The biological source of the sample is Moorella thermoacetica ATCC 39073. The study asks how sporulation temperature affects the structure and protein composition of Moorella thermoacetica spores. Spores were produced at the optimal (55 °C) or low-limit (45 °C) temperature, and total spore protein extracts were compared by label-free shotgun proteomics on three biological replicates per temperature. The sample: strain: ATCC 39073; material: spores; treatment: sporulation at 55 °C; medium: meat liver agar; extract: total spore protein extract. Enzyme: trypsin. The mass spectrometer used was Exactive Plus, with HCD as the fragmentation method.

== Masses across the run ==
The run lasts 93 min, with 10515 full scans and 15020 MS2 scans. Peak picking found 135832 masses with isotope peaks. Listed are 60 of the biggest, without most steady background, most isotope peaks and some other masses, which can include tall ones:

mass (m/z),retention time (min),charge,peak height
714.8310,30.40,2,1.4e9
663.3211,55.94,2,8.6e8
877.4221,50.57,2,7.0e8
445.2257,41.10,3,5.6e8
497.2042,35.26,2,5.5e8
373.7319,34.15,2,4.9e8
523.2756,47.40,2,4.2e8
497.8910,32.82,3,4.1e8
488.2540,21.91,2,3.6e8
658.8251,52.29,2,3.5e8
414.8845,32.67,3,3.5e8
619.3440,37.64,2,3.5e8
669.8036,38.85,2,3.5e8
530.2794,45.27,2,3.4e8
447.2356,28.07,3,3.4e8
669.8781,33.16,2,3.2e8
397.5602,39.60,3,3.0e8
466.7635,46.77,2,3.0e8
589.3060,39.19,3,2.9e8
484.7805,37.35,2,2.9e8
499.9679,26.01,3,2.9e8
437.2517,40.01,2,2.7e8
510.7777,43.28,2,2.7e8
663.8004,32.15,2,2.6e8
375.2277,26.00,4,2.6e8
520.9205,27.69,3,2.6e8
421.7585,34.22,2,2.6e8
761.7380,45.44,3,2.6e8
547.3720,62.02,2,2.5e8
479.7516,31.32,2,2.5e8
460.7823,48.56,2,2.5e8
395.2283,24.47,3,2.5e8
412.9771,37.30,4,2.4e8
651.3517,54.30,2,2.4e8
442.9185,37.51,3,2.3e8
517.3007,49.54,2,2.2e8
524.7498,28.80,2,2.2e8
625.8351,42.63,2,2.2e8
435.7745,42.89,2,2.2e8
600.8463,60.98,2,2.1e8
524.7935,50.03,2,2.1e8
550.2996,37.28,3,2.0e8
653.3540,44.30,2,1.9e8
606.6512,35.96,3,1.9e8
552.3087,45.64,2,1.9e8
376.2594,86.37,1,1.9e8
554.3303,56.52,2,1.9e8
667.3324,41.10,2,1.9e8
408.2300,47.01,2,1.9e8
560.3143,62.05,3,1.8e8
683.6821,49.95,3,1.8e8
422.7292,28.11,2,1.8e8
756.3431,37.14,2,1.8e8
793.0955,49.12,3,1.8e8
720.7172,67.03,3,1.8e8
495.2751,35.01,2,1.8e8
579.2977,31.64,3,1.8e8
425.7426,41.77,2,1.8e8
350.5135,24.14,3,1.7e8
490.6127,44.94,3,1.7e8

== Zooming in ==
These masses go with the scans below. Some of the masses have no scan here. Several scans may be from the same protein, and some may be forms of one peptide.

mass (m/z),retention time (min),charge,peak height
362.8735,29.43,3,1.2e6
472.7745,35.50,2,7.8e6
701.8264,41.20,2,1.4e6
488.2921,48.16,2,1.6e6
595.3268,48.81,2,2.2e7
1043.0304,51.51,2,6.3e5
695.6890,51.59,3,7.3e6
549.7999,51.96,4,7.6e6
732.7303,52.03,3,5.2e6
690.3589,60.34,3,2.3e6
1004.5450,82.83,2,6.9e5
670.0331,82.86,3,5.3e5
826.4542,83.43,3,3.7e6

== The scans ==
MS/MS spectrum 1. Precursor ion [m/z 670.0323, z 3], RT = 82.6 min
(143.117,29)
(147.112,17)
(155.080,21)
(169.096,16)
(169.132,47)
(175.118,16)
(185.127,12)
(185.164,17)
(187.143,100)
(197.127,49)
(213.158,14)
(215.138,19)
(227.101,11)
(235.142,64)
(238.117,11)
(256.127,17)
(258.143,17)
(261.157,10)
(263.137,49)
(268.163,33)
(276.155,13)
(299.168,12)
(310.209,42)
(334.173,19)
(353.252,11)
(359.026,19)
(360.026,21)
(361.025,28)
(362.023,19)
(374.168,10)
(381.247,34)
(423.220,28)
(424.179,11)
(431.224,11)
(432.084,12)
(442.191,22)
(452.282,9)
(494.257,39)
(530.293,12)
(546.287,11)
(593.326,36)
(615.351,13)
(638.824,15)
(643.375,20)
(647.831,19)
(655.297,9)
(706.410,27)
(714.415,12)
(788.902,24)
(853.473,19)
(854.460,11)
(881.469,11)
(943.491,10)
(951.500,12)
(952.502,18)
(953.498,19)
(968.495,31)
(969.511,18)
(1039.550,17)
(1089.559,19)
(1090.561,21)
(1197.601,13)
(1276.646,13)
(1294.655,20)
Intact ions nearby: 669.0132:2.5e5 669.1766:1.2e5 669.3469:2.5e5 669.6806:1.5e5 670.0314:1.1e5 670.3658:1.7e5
Match: VYAPVIAPGTADFLVAFEK
Match probability: 99%
Alternatives: n/a
Annotation:
(143.117,29) "n/a"
(147.112,17) "y1"
(155.080,21) "n/a"
(169.096,16) "n/a"
(169.132,47) "n/a"
(175.118,16) "n/a"
(185.127,12) "n/a"
(185.164,17) "n/a"
(187.143,100) "n/a"
(197.127,49) "n/a"
(213.158,14) "n/a"
(215.138,19) "n/a"
(227.101,11) "n/a"
(235.142,64) "a2"
(238.117,11) "internal PGT-H2O"
(256.127,17) "internal PGT"
(258.143,17) "y2-H2O"
(261.157,10) "n/a"
(263.137,49) "b2"
(268.163,33) "internal APV"
(276.155,13) "y2"
(299.168,12) "n/a"
(310.209,42) "internal PVI"
(334.173,19) "b3"
(353.252,11) "n/a"
(359.026,19) "n/a"
(360.026,21) "n/a"
(361.025,28) "n/a"
(362.023,19) "n/a"
(374.168,10) "n/a"
(381.247,34) "internal APVI"
(423.220,28) "y3"
(424.179,11) "n/a"
(431.224,11) "b4"
(432.084,12) "n/a"
(442.191,22) "internal PGTAD"
(452.282,9) "n/a"
(494.257,39) "y4"
(530.293,12) "b5"
(546.287,11) "n/a"
(593.326,36) "y5"
(615.351,13) "n/a"
(638.824,15) "y12-H2O^2"
(643.375,20) "b6"
(647.831,19) "y12^2"
(655.297,9) "n/a"
(706.410,27) "y6"
(714.415,12) "b7"
(788.902,24) "n/a"
(853.473,19) "y7"
(854.460,11) "n/a"
(881.469,11) "n/a"
(943.491,10) "n/a"
(951.500,12) "n/a"
(952.502,18) "n/a"
(953.498,19) "n/a"
(968.495,31) "y8"
(969.511,18) "n/a"
(1039.550,17) "y9"
(1089.559,19) "n/a"
(1090.561,21) "n/a"
(1197.601,13) "y11"
(1276.646,13) "y12-H2O"
(1294.655,20) "y12"

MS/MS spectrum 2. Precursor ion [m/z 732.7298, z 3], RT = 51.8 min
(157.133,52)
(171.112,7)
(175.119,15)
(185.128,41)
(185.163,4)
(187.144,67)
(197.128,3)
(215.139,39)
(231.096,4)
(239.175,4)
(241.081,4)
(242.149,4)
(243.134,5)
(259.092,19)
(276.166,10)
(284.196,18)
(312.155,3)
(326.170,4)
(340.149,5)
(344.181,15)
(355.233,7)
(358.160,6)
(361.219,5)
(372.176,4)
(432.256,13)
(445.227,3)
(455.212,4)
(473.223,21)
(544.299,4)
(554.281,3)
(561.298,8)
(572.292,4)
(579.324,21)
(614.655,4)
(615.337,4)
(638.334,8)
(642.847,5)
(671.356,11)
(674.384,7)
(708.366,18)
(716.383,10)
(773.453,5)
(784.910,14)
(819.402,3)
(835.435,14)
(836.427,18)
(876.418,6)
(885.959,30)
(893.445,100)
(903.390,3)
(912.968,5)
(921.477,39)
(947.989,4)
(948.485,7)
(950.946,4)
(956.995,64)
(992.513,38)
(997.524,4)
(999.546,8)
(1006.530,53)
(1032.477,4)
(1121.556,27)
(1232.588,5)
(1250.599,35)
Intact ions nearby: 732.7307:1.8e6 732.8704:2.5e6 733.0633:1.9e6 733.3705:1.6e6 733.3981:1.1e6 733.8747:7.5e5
Match: AIVAATTHFREPEVLAEVSR
Match probability: 98%
Alternatives: n/a
Annotation:
(157.133,52) "a2"
(171.112,7) "internal VA"
(175.119,15) "y1"
(185.128,41) "b2"
(185.163,4) "n/a"
(187.144,67) "n/a"
(197.128,3) "n/a"
(215.139,39) "n/a"
(231.096,4) "n/a"
(239.175,4) "n/a"
(241.081,4) "n/a"
(242.149,4) "internal VAA"
(243.134,5) "n/a"
(259.092,19) "n/a"
(276.166,10) "n/a"
(284.196,18) "b3"
(312.155,3) "n/a"
(326.170,4) "internal PEV"
(340.149,5) "n/a"
(344.181,15) "n/a"
(355.233,7) "b4"
(358.160,6) "n/a"
(361.219,5) "y3"
(372.176,4) "n/a"
(432.256,13) "n/a"
(445.227,3) "n/a"
(455.212,4) "internal EPEV"
(473.223,21) "n/a"
(544.299,4) "n/a"
(554.281,3) "n/a"
(561.298,8) "y5"
(572.292,4) "n/a"
(579.324,21) "n/a"
(614.655,4) "n/a"
(615.337,4) "n/a"
(638.334,8) "y17^3"
(642.847,5) "y11^2"
(671.356,11) "y18^3"
(674.384,7) "y6"
(708.366,18) "n/a"
(716.383,10) "y12^2"
(773.453,5) "y7"
(784.910,14) "y13^2"
(819.402,3) "n/a"
(835.435,14) "y14^2"
(836.427,18) "n/a"
(876.418,6) "n/a"
(885.959,30) "y15^2"
(893.445,100) "n/a"
(903.390,3) "n/a"
(912.968,5) "y16-NH3^2"
(921.477,39) "y16^2"
(947.989,4) "y17-H2O^2"
(948.485,7) "y17-NH3^2"
(950.946,4) "n/a"
(956.995,64) "y17^2"
(992.513,38) "n/a"
(997.524,4) "y18-H2O^2"
(999.546,8) "y9"
(1006.530,53) "y18^2"
(1032.477,4) "n/a"
(1121.556,27) "n/a"
(1232.588,5) "n/a"
(1250.599,35) "n/a"

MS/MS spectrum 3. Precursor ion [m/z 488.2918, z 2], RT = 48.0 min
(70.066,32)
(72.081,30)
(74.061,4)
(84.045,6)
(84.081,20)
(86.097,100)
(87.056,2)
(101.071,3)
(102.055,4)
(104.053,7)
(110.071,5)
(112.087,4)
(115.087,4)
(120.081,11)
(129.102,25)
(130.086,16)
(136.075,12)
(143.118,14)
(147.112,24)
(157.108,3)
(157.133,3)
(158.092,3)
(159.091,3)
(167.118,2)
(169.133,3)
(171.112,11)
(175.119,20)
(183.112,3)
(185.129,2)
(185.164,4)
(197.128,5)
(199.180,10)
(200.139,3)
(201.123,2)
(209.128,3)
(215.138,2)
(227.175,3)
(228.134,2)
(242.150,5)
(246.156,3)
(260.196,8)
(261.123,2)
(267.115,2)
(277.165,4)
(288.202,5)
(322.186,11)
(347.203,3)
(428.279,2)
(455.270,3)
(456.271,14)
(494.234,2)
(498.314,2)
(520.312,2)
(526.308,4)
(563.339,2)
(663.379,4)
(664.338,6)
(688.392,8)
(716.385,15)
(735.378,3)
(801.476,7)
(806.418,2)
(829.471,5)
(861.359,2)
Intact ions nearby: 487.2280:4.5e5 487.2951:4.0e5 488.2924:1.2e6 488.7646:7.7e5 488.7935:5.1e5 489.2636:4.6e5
Match: RWLPYLK
Match probability: 98%
Alternatives: n/a
Annotation:
(70.066,32) "immonium P"
(72.081,30) "n/a"
(74.061,4) "n/a"
(84.045,6) "n/a"
(84.081,20) "immonium K-NH3"
(86.097,100) "immonium L/I"
(87.056,2) "n/a"
(101.071,3) "n/a"
(102.055,4) "n/a"
(104.053,7) "n/a"
(110.071,5) "n/a"
(112.087,4) "immonium R-NH3"
(115.087,4) "n/a"
(120.081,11) "n/a"
(129.102,25) "y1-H2O"
(130.086,16) "y1-NH3"
(136.075,12) "immonium Y"
(143.118,14) "n/a"
(147.112,24) "y1"
(157.108,3) "n/a"
(157.133,3) "n/a"
(158.092,3) "n/a"
(159.091,3) "immonium W"
(167.118,2) "n/a"
(169.133,3) "n/a"
(171.112,11) "n/a"
(175.119,20) "n/a"
(183.112,3) "n/a"
(185.129,2) "n/a"
(185.164,4) "n/a"
(197.128,5) "n/a"
(199.180,10) "n/a"
(200.139,3) "n/a"
(201.123,2) "n/a"
(209.128,3) "n/a"
(215.138,2) "n/a"
(227.175,3) "n/a"
(228.134,2) "n/a"
(242.150,5) "n/a"
(246.156,3) "n/a"
(260.196,8) "y2"
(261.123,2) "internal PY"
(267.115,2) "n/a"
(277.165,4) "b4^2"
(288.202,5) "n/a"
(322.186,11) "n/a"
(347.203,3) "n/a"
(428.279,2) "a3"
(455.270,3) "n/a"
(456.271,14) "b3"
(494.234,2) "n/a"
(498.314,2) "n/a"
(520.312,2) "y4"
(526.308,4) "n/a"
(563.339,2) "n/a"
(663.379,4) "n/a"
(664.338,6) "n/a"
(688.392,8) "a5"
(716.385,15) "b5"
(735.378,3) "n/a"
(801.476,7) "a6"
(806.418,2) "n/a"
(829.471,5) "b6"
(861.359,2) "n/a"

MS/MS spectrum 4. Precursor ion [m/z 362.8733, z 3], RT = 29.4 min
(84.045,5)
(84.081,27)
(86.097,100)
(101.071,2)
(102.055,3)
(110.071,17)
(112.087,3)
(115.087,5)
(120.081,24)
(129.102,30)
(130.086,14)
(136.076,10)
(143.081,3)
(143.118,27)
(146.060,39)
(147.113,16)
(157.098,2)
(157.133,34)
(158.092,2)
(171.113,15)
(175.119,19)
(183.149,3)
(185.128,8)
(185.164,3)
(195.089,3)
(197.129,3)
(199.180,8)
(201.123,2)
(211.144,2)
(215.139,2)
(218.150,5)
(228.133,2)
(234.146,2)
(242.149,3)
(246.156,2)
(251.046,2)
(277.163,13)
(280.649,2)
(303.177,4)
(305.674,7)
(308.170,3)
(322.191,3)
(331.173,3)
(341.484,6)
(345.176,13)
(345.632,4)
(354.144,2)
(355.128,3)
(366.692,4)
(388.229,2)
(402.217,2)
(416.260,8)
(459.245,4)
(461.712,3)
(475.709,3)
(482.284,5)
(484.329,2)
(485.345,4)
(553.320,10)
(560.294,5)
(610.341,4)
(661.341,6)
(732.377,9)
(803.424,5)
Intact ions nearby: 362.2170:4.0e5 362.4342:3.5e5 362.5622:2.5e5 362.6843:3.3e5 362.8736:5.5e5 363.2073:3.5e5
Relative to scan 2, this peptide measures about 1109.57 Da lighter. Recurring here: that scan's b2 and y1. Shifted by that mass, divided by the ion's charge: that scan's y14^2 to 280.65 (y4^2 here), y15^2 to 331.17 (y5^2 here), y16^2 to 366.69 (y6^2 here).
Match: AIVAATTHFR
Match probability: 99%
Alternatives: n/a
Annotation:
(84.045,5) "n/a"
(84.081,27) "n/a"
(86.097,100) "immonium L/I"
(101.071,2) "n/a"
(102.055,3) "n/a"
(110.071,17) "immonium H"
(112.087,3) "immonium R-NH3"
(115.087,5) "internal AA-CO"
(120.081,24) "immonium F"
(129.102,30) "n/a"
(130.086,14) "n/a"
(136.076,10) "n/a"
(143.081,3) "internal AA"
(143.118,27) "internal VA-CO"
(146.060,39) "n/a"
(147.113,16) "n/a"
(157.098,2) "n/a"
(157.133,34) "a2"
(158.092,2) "y1-NH3"
(171.113,15) "internal VA"
(175.119,19) "y1"
(183.149,3) "n/a"
(185.128,8) "b2"
(185.164,3) "n/a"
(195.089,3) "n/a"
(197.129,3) "n/a"
(199.180,8) "n/a"
(201.123,2) "n/a"
(211.144,2) "n/a"
(215.139,2) "n/a"
(218.150,5) "n/a"
(228.133,2) "n/a"
(234.146,2) "n/a"
(242.149,3) "internal VAA"
(246.156,2) "n/a"
(251.046,2) "n/a"
(277.163,13) "n/a"
(280.649,2) "y4^2"
(303.177,4) "n/a"
(305.674,7) "n/a"
(308.170,3) "n/a"
(322.191,3) "y2"
(331.173,3) "y5^2"
(341.484,6) "n/a"
(345.176,13) "internal AATT"
(345.632,4) "n/a"
(354.144,2) "n/a"
(355.128,3) "n/a"
(366.692,4) "y6^2"
(388.229,2) "n/a"
(402.217,2) "n/a"
(416.260,8) "n/a"
(459.245,4) "y3"
(461.712,3) "n/a"
(475.709,3) "n/a"
(482.284,5) "n/a"
(484.329,2) "n/a"
(485.345,4) "n/a"
(553.320,10) "n/a"
(560.294,5) "y4"
(610.341,4) "n/a"
(661.341,6) "y5"
(732.377,9) "y6"
(803.424,5) "n/a"

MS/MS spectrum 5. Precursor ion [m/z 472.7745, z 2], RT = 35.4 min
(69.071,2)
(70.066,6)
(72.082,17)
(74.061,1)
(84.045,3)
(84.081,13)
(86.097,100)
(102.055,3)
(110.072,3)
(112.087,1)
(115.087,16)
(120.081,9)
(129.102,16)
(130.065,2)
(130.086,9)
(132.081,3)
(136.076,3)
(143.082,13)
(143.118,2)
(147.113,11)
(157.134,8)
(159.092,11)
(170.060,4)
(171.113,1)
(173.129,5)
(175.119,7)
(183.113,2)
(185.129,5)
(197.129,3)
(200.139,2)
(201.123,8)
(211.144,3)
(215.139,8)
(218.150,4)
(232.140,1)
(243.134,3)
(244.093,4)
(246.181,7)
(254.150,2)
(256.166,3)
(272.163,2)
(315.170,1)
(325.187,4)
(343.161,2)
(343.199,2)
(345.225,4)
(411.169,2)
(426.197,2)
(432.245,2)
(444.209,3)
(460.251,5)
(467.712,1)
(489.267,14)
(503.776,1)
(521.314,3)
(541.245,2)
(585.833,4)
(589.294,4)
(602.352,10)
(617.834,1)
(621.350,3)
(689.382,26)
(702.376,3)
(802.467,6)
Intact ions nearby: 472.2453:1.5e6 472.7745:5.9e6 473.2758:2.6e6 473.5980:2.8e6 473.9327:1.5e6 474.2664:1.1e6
Match: AAISLGGEVK
Match probability: 99%
Alternatives: n/a
Annotation:
(69.071,2) "n/a"
(70.066,6) "n/a"
(72.082,17) "immonium V"
(74.061,1) "n/a"
(84.045,3) "immonium E-H2O"
(84.081,13) "immonium K-NH3"
(86.097,100) "immonium L/I"
(102.055,3) "immonium E"
(110.072,3) "n/a"
(112.087,1) "n/a"
(115.087,16) "a2"
(120.081,9) "n/a"
(129.102,16) "y1-H2O"
(130.065,2) "n/a"
(130.086,9) "y1-NH3"
(132.081,3) "n/a"
(136.076,3) "n/a"
(143.082,13) "b2"
(143.118,2) "internal LG-CO"
(147.113,11) "y1"
(157.134,8) "internal AI-CO"
(159.092,11) "n/a"
(170.060,4) "n/a"
(171.113,1) "internal LG"
(173.129,5) "internal IS-CO"
(175.119,7) "n/a"
(183.113,2) "internal IS-H2O"
(185.129,5) "internal AI"
(197.129,3) "n/a"
(200.139,2) "n/a"
(201.123,8) "internal IS"
(211.144,3) "n/a"
(215.139,8) "n/a"
(218.150,4) "n/a"
(232.140,1) "n/a"
(243.134,3) "n/a"
(244.093,4) "internal GGE"
(246.181,7) "y2"
(254.150,2) "internal AIS-H2O"
(256.166,3) "b3"
(272.163,2) "internal AIS"
(315.170,1) "n/a"
(325.187,4) "b4-H2O"
(343.161,2) "internal GGEV"
(343.199,2) "b4"
(345.225,4) "n/a"
(411.169,2) "n/a"
(426.197,2) "n/a"
(432.245,2) "y4"
(444.209,3) "n/a"
(460.251,5) "n/a"
(467.712,1) "n/a"
(489.267,14) "y5"
(503.776,1) "n/a"
(521.314,3) "n/a"
(541.245,2) "n/a"
(585.833,4) "n/a"
(589.294,4) "n/a"
(602.352,10) "y6"
(617.834,1) "n/a"
(621.350,3) "n/a"
(689.382,26) "y7"
(702.376,3) "n/a"
(802.467,6) "y8"

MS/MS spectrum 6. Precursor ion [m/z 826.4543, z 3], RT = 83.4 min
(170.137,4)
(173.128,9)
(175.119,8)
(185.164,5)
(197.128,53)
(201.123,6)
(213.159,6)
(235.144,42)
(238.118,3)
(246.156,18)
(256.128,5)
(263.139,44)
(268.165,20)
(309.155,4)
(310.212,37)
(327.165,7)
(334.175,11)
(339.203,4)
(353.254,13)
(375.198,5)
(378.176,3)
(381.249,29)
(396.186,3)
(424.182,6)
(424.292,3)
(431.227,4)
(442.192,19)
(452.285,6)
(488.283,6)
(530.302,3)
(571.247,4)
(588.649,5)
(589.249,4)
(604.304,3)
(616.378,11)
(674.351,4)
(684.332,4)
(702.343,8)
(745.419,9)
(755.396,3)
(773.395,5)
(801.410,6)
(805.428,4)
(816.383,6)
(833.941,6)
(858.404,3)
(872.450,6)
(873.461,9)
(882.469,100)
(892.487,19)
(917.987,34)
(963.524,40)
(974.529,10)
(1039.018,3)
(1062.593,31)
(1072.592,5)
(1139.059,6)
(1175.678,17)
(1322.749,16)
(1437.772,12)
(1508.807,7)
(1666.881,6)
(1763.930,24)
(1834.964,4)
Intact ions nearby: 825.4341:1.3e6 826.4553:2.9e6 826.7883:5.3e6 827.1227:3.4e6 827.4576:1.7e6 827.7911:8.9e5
Compared with scan 1, the neutral mass is about 469.27 Da heavier. Recurring here: that scan's b2, b3, b4 and b5. Shifted by that mass: that scan's y1 to 616.38 (y5 here), y2 to 745.42 (y6 here), y3 to 892.49 (y7 here), y4 to 963.52 (y8 here), y5 to 1062.59 (y9 here).
Match: VYAPVIAPGTADFLVAFEKLEAR
Match probability: 99%
Alternatives: n/a
Annotation:
(170.137,4) "n/a"
(173.128,9) "n/a"
(175.119,8) "y1"
(185.164,5) "internal VI-CO"
(197.128,53) "internal PV"
(201.123,6) "n/a"
(213.159,6) "internal VI"
(235.144,42) "a2"
(238.118,3) "internal PGT-H2O"
(246.156,18) "y2"
(256.128,5) "internal PGT"
(263.139,44) "b2"
(268.165,20) "internal APV"
(309.155,4) "n/a"
(310.212,37) "internal PVI"
(327.165,7) "internal APGT"
(334.175,11) "b3"
(339.203,4) "internal IAPG"
(353.254,13) "n/a"
(375.198,5) "y3"
(378.176,3) "n/a"
(381.249,29) "internal APVI"
(396.186,3) "n/a"
(424.182,6) "n/a"
(424.292,3) "n/a"
(431.227,4) "b4"
(442.192,19) "internal PGTAD"
(452.285,6) "n/a"
(488.283,6) "y4"
(530.302,3) "b5"
(571.247,4) "n/a"
(588.649,5) "n/a"
(589.249,4) "n/a"
(604.304,3) "n/a"
(616.378,11) "y5"
(674.351,4) "n/a"
(684.332,4) "n/a"
(702.343,8) "n/a"
(745.419,9) "y6"
(755.396,3) "n/a"
(773.395,5) "n/a"
(801.410,6) "n/a"
(805.428,4) "y14^2"
(816.383,6) "n/a"
(833.941,6) "y15^2"
(858.404,3) "n/a"
(872.450,6) "n/a"
(873.461,9) "y16-H2O^2"
(882.469,100) "y16^2"
(892.487,19) "y7"
(917.987,34) "y17^2"
(963.524,40) "y8"
(974.529,10) "y18^2"
(1039.018,3) "n/a"
(1062.593,31) "y9"
(1072.592,5) "y20^2"
(1139.059,6) "n/a"
(1175.678,17) "y10"
(1322.749,16) "y11"
(1437.772,12) "y12"
(1508.807,7) "y13"
(1666.881,6) "y15"
(1763.930,24) "y16"
(1834.964,4) "y17"

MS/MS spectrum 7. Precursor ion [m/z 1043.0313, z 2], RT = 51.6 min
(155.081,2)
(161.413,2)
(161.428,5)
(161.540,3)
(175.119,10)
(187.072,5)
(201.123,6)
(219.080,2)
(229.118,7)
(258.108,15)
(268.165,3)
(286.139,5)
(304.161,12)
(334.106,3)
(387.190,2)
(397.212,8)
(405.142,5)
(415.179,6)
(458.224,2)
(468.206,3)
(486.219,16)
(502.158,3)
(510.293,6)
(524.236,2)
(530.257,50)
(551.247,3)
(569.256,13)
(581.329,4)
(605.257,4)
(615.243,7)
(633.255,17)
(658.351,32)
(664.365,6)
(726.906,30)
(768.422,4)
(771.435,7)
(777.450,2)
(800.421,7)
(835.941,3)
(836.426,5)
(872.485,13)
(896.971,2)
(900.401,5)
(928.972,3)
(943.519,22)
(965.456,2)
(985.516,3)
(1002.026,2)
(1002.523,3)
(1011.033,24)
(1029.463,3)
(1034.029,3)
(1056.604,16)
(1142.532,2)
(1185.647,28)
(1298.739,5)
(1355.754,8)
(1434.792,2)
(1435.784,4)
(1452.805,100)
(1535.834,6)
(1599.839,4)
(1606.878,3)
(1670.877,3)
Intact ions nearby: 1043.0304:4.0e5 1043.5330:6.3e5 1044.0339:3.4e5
Match: DLGEAM[Oxidation]PGIEIATIKPEER
Match probability: 50%
Alternatives: DLGEAM[Oxidation]PGLEIATIKPEER - 50%
Mass alone cannot separate the I and L versions.
Annotation, taking the likeliest candidate:
(155.081,2) "internal PG"
(161.413,2) "n/a"
(161.428,5) "n/a"
(161.540,3) "n/a"
(175.119,10) "y1"
(187.072,5) "internal GE"
(201.123,6) "a2"
(219.080,2) "internal AM[Oxidation]"
(229.118,7) "b2"
(258.108,15) "internal GEA"
(268.165,3) "internal PGI"
(286.139,5) "b3"
(304.161,12) "y2"
(334.106,3) "n/a"
(387.190,2) "a4"
(397.212,8) "n/a"
(405.142,5) "internal GEAM[Oxidation]"
(415.179,6) "b4"
(458.224,2) "a5"
(468.206,3) "b5-H2O"
(486.219,16) "b5"
(502.158,3) "n/a"
(510.293,6) "internal PGIEI"
(524.236,2) "n/a"
(530.257,50) "y4"
(551.247,3) "n/a"
(569.256,13) "b6-CH4SO"
(581.329,4) "internal PGIEIA"
(605.257,4) "a6"
(615.243,7) "b6-H2O"
(633.255,17) "b6"
(658.351,32) "y5"
(664.365,6) "n/a"
(726.906,30) "y13^2"
(768.422,4) "y14-CH4SO^2"
(771.435,7) "y6"
(777.450,2) "n/a"
(800.421,7) "y14^2"
(835.941,3) "y15^2"
(836.426,5) "n/a"
(872.485,13) "y7"
(896.971,2) "y17-CH4SO^2"
(900.401,5) "n/a"
(928.972,3) "y17^2"
(943.519,22) "y8"
(965.456,2) "b10-CH4SO"
(985.516,3) "y18^2"
(1002.026,2) "n/a"
(1002.523,3) "n/a"
(1011.033,24) "precursor-CH4SO^2"
(1029.463,3) "b10"
(1034.029,3) "precursor-H2O^2"
(1056.604,16) "y9"
(1142.532,2) "b11"
(1185.647,28) "y10"
(1298.739,5) "y11"
(1355.754,8) "y12"
(1434.792,2) "y13-H2O"
(1435.784,4) "y13-NH3"
(1452.805,100) "y13"
(1535.834,6) "y14-CH4SO"
(1599.839,4) "y14"
(1606.878,3) "y15-CH4SO"
(1670.877,3) "y15"

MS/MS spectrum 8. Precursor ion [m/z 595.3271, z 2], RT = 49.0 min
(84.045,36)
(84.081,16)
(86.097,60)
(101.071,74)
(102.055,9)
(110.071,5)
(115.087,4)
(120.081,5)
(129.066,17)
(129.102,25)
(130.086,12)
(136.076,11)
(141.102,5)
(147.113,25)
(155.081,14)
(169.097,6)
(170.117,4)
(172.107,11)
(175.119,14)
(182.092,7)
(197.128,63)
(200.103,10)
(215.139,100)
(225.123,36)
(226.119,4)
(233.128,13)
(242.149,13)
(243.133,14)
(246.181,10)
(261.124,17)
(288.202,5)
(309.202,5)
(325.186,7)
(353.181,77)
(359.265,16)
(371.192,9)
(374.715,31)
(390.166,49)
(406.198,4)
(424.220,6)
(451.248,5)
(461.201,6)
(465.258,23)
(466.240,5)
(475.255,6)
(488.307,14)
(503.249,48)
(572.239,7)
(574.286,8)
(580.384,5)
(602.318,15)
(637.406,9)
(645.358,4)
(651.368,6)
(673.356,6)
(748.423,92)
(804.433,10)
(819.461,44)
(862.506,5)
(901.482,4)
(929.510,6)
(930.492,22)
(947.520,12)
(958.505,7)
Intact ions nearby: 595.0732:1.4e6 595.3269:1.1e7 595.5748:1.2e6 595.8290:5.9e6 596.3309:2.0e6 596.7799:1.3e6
Match: EIQAPYELVK
Match probability: 99%
Alternatives: n/a
Annotation:
(84.045,36) "immonium E-H2O"
(84.081,16) "immonium K-NH3"
(86.097,60) "immonium L/I"
(101.071,74) "immonium Q"
(102.055,9) "a1"
(110.071,5) "n/a"
(115.087,4) "n/a"
(120.081,5) "n/a"
(129.066,17) "n/a"
(129.102,25) "y1-H2O"
(130.086,12) "y1-NH3"
(136.076,11) "immonium Y"
(141.102,5) "internal AP-CO"
(147.113,25) "y1"
(155.081,14) "n/a"
(169.097,6) "internal AP"
(170.117,4) "n/a"
(172.107,11) "internal QA-CO"
(175.119,14) "n/a"
(182.092,7) "n/a"
(197.128,63) "n/a"
(200.103,10) "internal QA"
(215.139,100) "a2"
(225.123,36) "b2-H2O"
(226.119,4) "n/a"
(233.128,13) "internal PY-CO"
(242.149,13) "internal IQ"
(243.133,14) "b2"
(246.181,10) "y2"
(261.124,17) "internal PY"
(288.202,5) "n/a"
(309.202,5) "n/a"
(325.186,7) "n/a"
(353.181,77) "b3-H2O"
(359.265,16) "y3"
(371.192,9) "b3"
(374.715,31) "y6^2"
(390.166,49) "internal PYE"
(406.198,4) "internal YEL"
(424.220,6) "b4-H2O"
(451.248,5) "n/a"
(461.201,6) "internal APYE"
(465.258,23) "y8-H2O^2"
(466.240,5) "n/a"
(475.255,6) "n/a"
(488.307,14) "y4"
(503.249,48) "internal PYEL"
(572.239,7) "n/a"
(574.286,8) "n/a"
(580.384,5) "n/a"
(602.318,15) "internal PYELV"
(637.406,9) "n/a"
(645.358,4) "n/a"
(651.368,6) "y5"
(673.356,6) "n/a"
(748.423,92) "y6"
(804.433,10) "n/a"
(819.461,44) "y7"
(862.506,5) "n/a"
(901.482,4) "n/a"
(929.510,6) "y8-H2O"
(930.492,22) "y8-NH3"
(947.520,12) "y8"
(958.505,7) "n/a"

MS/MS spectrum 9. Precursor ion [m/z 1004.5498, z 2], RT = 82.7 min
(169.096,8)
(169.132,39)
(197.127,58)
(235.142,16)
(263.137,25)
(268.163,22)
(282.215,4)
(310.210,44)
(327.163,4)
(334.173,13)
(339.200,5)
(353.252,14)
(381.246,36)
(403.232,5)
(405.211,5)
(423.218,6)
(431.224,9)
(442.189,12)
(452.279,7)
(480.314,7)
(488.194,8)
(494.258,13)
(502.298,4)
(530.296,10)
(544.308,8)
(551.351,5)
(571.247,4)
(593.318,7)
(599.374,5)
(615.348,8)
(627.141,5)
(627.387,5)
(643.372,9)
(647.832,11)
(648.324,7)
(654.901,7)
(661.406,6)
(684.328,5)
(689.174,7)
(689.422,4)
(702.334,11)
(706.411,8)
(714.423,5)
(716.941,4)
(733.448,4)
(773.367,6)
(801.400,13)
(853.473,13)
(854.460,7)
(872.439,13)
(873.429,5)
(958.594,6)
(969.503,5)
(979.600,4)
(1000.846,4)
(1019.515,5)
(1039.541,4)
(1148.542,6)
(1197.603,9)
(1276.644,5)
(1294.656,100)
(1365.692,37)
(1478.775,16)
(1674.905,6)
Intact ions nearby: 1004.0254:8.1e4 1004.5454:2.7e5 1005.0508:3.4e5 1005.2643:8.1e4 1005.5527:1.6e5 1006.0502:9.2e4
Same neutral mass as scan 1, at another charge and at about the same time. Recurring here: scan 1's y4, y5, y6, y7, y9, y11, y12 and y12^2.
Match: VYAPVIAPGTADFLVAFEK
Match probability: 90%
Alternatives: n/a
Annotation:
(169.096,8) "internal AP"
(169.132,39) "internal PV-CO"
(197.127,58) "internal PV"
(235.142,16) "a2"
(263.137,25) "b2"
(268.163,22) "internal APV"
(282.215,4) "n/a"
(310.210,44) "internal PVI"
(327.163,4) "internal APGT"
(334.173,13) "b3"
(339.200,5) "internal IAPG"
(353.252,14) "n/a"
(381.246,36) "internal APVI"
(403.232,5) "a4"
(405.211,5) "y3-H2O"
(423.218,6) "y3"
(431.224,9) "b4"
(442.189,12) "internal PGTAD"
(452.279,7) "n/a"
(480.314,7) "n/a"
(488.194,8) "n/a"
(494.258,13) "y4"
(502.298,4) "a5"
(530.296,10) "b5"
(544.308,8) "n/a"
(551.351,5) "n/a"
(571.247,4) "n/a"
(593.318,7) "y5"
(599.374,5) "n/a"
(615.348,8) "n/a"
(627.141,5) "n/a"
(627.387,5) "n/a"
(643.372,9) "b6"
(647.832,11) "y12^2"
(648.324,7) "n/a"
(654.901,7) "n/a"
(661.406,6) "n/a"
(684.328,5) "n/a"
(689.174,7) "n/a"
(689.422,4) "n/a"
(702.334,11) "n/a"
(706.411,8) "y6"
(714.423,5) "b7"
(716.941,4) "n/a"
(733.448,4) "n/a"
(773.367,6) "n/a"
(801.400,13) "n/a"
(853.473,13) "y7"
(854.460,7) "n/a"
(872.439,13) "n/a"
(873.429,5) "n/a"
(958.594,6) "n/a"
(969.503,5) "n/a"
(979.600,4) "n/a"
(1000.846,4) "n/a"
(1019.515,5) "n/a"
(1039.541,4) "y9"
(1148.542,6) "n/a"
(1197.603,9) "y11"
(1276.644,5) "y12-H2O"
(1294.656,100) "y12"
(1365.692,37) "y13"
(1478.775,16) "y14"
(1674.905,6) "y16"

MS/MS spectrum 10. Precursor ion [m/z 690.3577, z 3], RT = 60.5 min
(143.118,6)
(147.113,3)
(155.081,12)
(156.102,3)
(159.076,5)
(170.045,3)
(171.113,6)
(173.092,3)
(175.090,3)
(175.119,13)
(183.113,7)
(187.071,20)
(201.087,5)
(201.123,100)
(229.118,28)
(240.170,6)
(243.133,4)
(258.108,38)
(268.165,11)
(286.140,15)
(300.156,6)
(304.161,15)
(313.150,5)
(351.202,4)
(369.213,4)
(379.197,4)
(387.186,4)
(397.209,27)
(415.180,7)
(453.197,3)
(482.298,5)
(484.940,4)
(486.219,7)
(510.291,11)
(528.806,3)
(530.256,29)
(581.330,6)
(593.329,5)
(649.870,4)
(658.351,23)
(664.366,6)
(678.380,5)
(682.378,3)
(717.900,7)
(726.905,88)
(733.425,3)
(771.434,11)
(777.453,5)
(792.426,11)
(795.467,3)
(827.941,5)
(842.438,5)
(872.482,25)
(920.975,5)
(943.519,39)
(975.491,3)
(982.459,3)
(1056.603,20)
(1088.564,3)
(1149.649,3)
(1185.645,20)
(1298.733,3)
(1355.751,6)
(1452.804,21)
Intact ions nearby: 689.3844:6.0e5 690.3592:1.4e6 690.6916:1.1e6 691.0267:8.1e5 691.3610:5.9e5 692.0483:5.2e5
Match: DLGEAMPGIEIATIKPEER
Match probability: 50%
Alternatives: DLGEAMPGLEIATIKPEER - 50%
Mass alone cannot separate the I and L versions.
Annotation, taking the likeliest candidate:
(143.118,6) "internal LG-CO"
(147.113,3) "n/a"
(155.081,12) "internal PG"
(156.102,3) "n/a"
(159.076,5) "internal GE-CO"
(170.045,3) "n/a"
(171.113,6) "internal LG"
(173.092,3) "internal AT"
(175.090,3) "n/a"
(175.119,13) "y1"
(183.113,7) "n/a"
(187.071,20) "internal GE"
(201.087,5) "internal EA"
(201.123,100) "a2"
(229.118,28) "b2"
(240.170,6) "n/a"
(243.133,4) "internal IE"
(258.108,38) "internal GEA"
(268.165,11) "internal PGI"
(286.140,15) "b3"
(300.156,6) "internal LGE"
(304.161,15) "y2"
(313.150,5) "n/a"
(351.202,4) "n/a"
(369.213,4) "n/a"
(379.197,4) "n/a"
(387.186,4) "a4"
(397.209,27) "internal PGIE"
(415.180,7) "b4"
(453.197,3) "n/a"
(482.298,5) "n/a"
(484.940,4) "n/a"
(486.219,7) "b5"
(510.291,11) "internal PGIEI"
(528.806,3) "y9^2"
(530.256,29) "y4"
(581.330,6) "internal PGIEIA"
(593.329,5) "y10^2"
(649.870,4) "y11^2"
(658.351,23) "y5"
(664.366,6) "n/a"
(678.380,5) "y12^2"
(682.378,3) "n/a"
(717.900,7) "y13-H2O^2"
(726.905,88) "y13^2"
(733.425,3) "n/a"
(771.434,11) "y6"
(777.453,5) "n/a"
(792.426,11) "y14^2"
(795.467,3) "n/a"
(827.941,5) "y15^2"
(842.438,5) "n/a"
(872.482,25) "y7"
(920.975,5) "y17^2"
(943.519,39) "y8"
(975.491,3) "n/a"
(982.459,3) "n/a"
(1056.603,20) "y9"
(1088.564,3) "n/a"
(1149.649,3) "n/a"
(1185.645,20) "y10"
(1298.733,3) "y11"
(1355.751,6) "y12"
(1452.804,21) "y13"

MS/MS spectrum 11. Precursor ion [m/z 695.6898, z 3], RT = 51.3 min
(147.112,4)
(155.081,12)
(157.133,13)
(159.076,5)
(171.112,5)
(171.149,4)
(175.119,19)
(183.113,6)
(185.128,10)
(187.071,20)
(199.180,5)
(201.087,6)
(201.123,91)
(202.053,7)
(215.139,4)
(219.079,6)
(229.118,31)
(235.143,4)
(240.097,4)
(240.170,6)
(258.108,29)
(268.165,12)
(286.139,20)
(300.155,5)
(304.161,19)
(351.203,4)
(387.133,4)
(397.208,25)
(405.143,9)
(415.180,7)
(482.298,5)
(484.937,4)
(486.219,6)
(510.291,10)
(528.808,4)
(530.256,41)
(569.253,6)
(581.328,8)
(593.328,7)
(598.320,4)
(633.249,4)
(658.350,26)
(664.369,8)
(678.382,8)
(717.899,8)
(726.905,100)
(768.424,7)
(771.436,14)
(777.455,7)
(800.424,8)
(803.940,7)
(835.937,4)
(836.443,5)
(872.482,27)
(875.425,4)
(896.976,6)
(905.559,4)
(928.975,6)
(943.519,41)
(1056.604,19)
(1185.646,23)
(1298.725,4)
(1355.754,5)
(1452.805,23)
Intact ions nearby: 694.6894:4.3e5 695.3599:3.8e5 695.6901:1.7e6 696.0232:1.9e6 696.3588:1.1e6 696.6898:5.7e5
Match: DLGEAM[Oxidation]PGIEIATIKPEER
Match probability: 50%
Alternatives: DLGEAM[Oxidation]PGLEIATIKPEER - 50%
Mass alone cannot separate the I and L versions.
Annotation, taking the likeliest candidate:
(147.112,4) "n/a"
(155.081,12) "internal PG"
(157.133,13) "internal IA-CO"
(159.076,5) "internal GE-CO"
(171.112,5) "internal LG"
(171.149,4) "n/a"
(175.119,19) "y1"
(183.113,6) "n/a"
(185.128,10) "internal IA"
(187.071,20) "internal GE"
(199.180,5) "n/a"
(201.087,6) "internal EA"
(201.123,91) "a2"
(202.053,7) "n/a"
(215.139,4) "internal TI"
(219.079,6) "internal AM[Oxidation]"
(229.118,31) "b2"
(235.143,4) "n/a"
(240.097,4) "internal GEA-H2O"
(240.170,6) "n/a"
(258.108,29) "internal GEA"
(268.165,12) "internal PGI"
(286.139,20) "b3"
(300.155,5) "internal LGE"
(304.161,19) "y2"
(351.203,4) "n/a"
(387.133,4) "n/a"
(397.208,25) "internal PGIE"
(405.143,9) "internal GEAM[Oxidation]"
(415.180,7) "b4"
(482.298,5) "n/a"
(484.937,4) "n/a"
(486.219,6) "b5"
(510.291,10) "internal PGIEI"
(528.808,4) "y9^2"
(530.256,41) "y4"
(569.253,6) "b6-CH4SO"
(581.328,8) "internal PGIEIA"
(593.328,7) "y10^2"
(598.320,4) "n/a"
(633.249,4) "b6"
(658.350,26) "y5"
(664.369,8) "n/a"
(678.382,8) "y12^2"
(717.899,8) "y13-H2O^2"
(726.905,100) "y13^2"
(768.424,7) "y14-CH4SO^2"
(771.436,14) "y6"
(777.455,7) "n/a"
(800.424,8) "y14^2"
(803.940,7) "y15-CH4SO^2"
(835.937,4) "y15^2"
(836.443,5) "y15^2 iso1"
(872.482,27) "y7"
(875.425,4) "n/a"
(896.976,6) "y17-CH4SO^2"
(905.559,4) "n/a"
(928.975,6) "y17^2"
(943.519,41) "y8"
(1056.604,19) "y9"
(1185.646,23) "y10"
(1298.725,4) "y11"
(1355.754,5) "y12"
(1452.805,23) "y13"

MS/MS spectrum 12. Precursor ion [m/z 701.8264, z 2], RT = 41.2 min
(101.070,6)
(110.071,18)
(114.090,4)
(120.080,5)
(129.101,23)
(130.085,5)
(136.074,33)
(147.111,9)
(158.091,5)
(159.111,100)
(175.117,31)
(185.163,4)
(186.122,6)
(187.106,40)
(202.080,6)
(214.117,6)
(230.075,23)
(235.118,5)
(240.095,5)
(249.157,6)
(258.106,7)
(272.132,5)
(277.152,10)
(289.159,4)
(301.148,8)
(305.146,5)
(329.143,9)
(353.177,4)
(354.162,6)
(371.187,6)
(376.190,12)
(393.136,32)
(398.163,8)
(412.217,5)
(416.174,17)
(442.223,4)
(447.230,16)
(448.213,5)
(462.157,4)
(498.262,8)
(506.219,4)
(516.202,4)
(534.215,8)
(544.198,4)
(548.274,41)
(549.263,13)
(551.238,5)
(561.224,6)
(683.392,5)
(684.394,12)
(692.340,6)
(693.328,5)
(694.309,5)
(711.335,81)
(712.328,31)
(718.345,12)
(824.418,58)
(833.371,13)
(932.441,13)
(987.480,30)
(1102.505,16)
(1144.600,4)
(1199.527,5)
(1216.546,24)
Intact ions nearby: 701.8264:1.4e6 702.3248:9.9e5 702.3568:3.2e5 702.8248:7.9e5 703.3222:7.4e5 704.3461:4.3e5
Match: unidentified

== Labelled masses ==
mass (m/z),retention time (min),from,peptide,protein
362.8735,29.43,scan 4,AIVAATTHFR,pdxS
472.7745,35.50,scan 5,AAISLGGEVK,Pyruvate ferredoxin/flavodoxin oxidoreductase (Q2RG76)
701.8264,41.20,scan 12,unknown,-
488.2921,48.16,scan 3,RWLPYLK,Pyruvate ferredoxin/flavodoxin oxidoreductase (Q2RG76)
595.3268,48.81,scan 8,EIQAPYELVK,pdxS
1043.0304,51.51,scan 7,DLGEAM[Oxidation]PGIEIATIKPEER (I or L uncertain),pdxS
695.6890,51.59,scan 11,DLGEAM[Oxidation]PGIEIATIKPEER (I or L uncertain),pdxS
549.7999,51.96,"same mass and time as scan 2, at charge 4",AIVAATTHFREPEVLAEVSR,pdxS
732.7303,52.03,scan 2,AIVAATTHFREPEVLAEVSR,pdxS
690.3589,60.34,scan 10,DLGEAMPGIEIATIKPEER (I or L uncertain),pdxS
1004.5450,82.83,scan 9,VYAPVIAPGTADFLVAFEK,Pyruvate ferredoxin/flavodoxin oxidoreductase (Q2RG76)
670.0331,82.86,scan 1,VYAPVIAPGTADFLVAFEK,Pyruvate ferredoxin/flavodoxin oxidoreductase (Q2RG76)
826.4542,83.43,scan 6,VYAPVIAPGTADFLVAFEKLEAR,Pyruvate ferredoxin/flavodoxin oxidoreductase (Q2RG76)

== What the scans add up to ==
- Scans 1, 3, 5, 6 and 9: 4 peptides of Pyruvate ferredoxin/flavodoxin oxidoreductase (Moth_2276, Q2RG76). These scans cover residues 28-37 and 61-90 of its 192 residues.
- Scans 2, 4, 7, 8, 10 and 11: 4 peptides of Pyridoxal 5'-phosphate synthase subunit PdxS (pdxS, Q2RMJ0). These scans cover residues 190-199 and 252-290 of its 296 residues.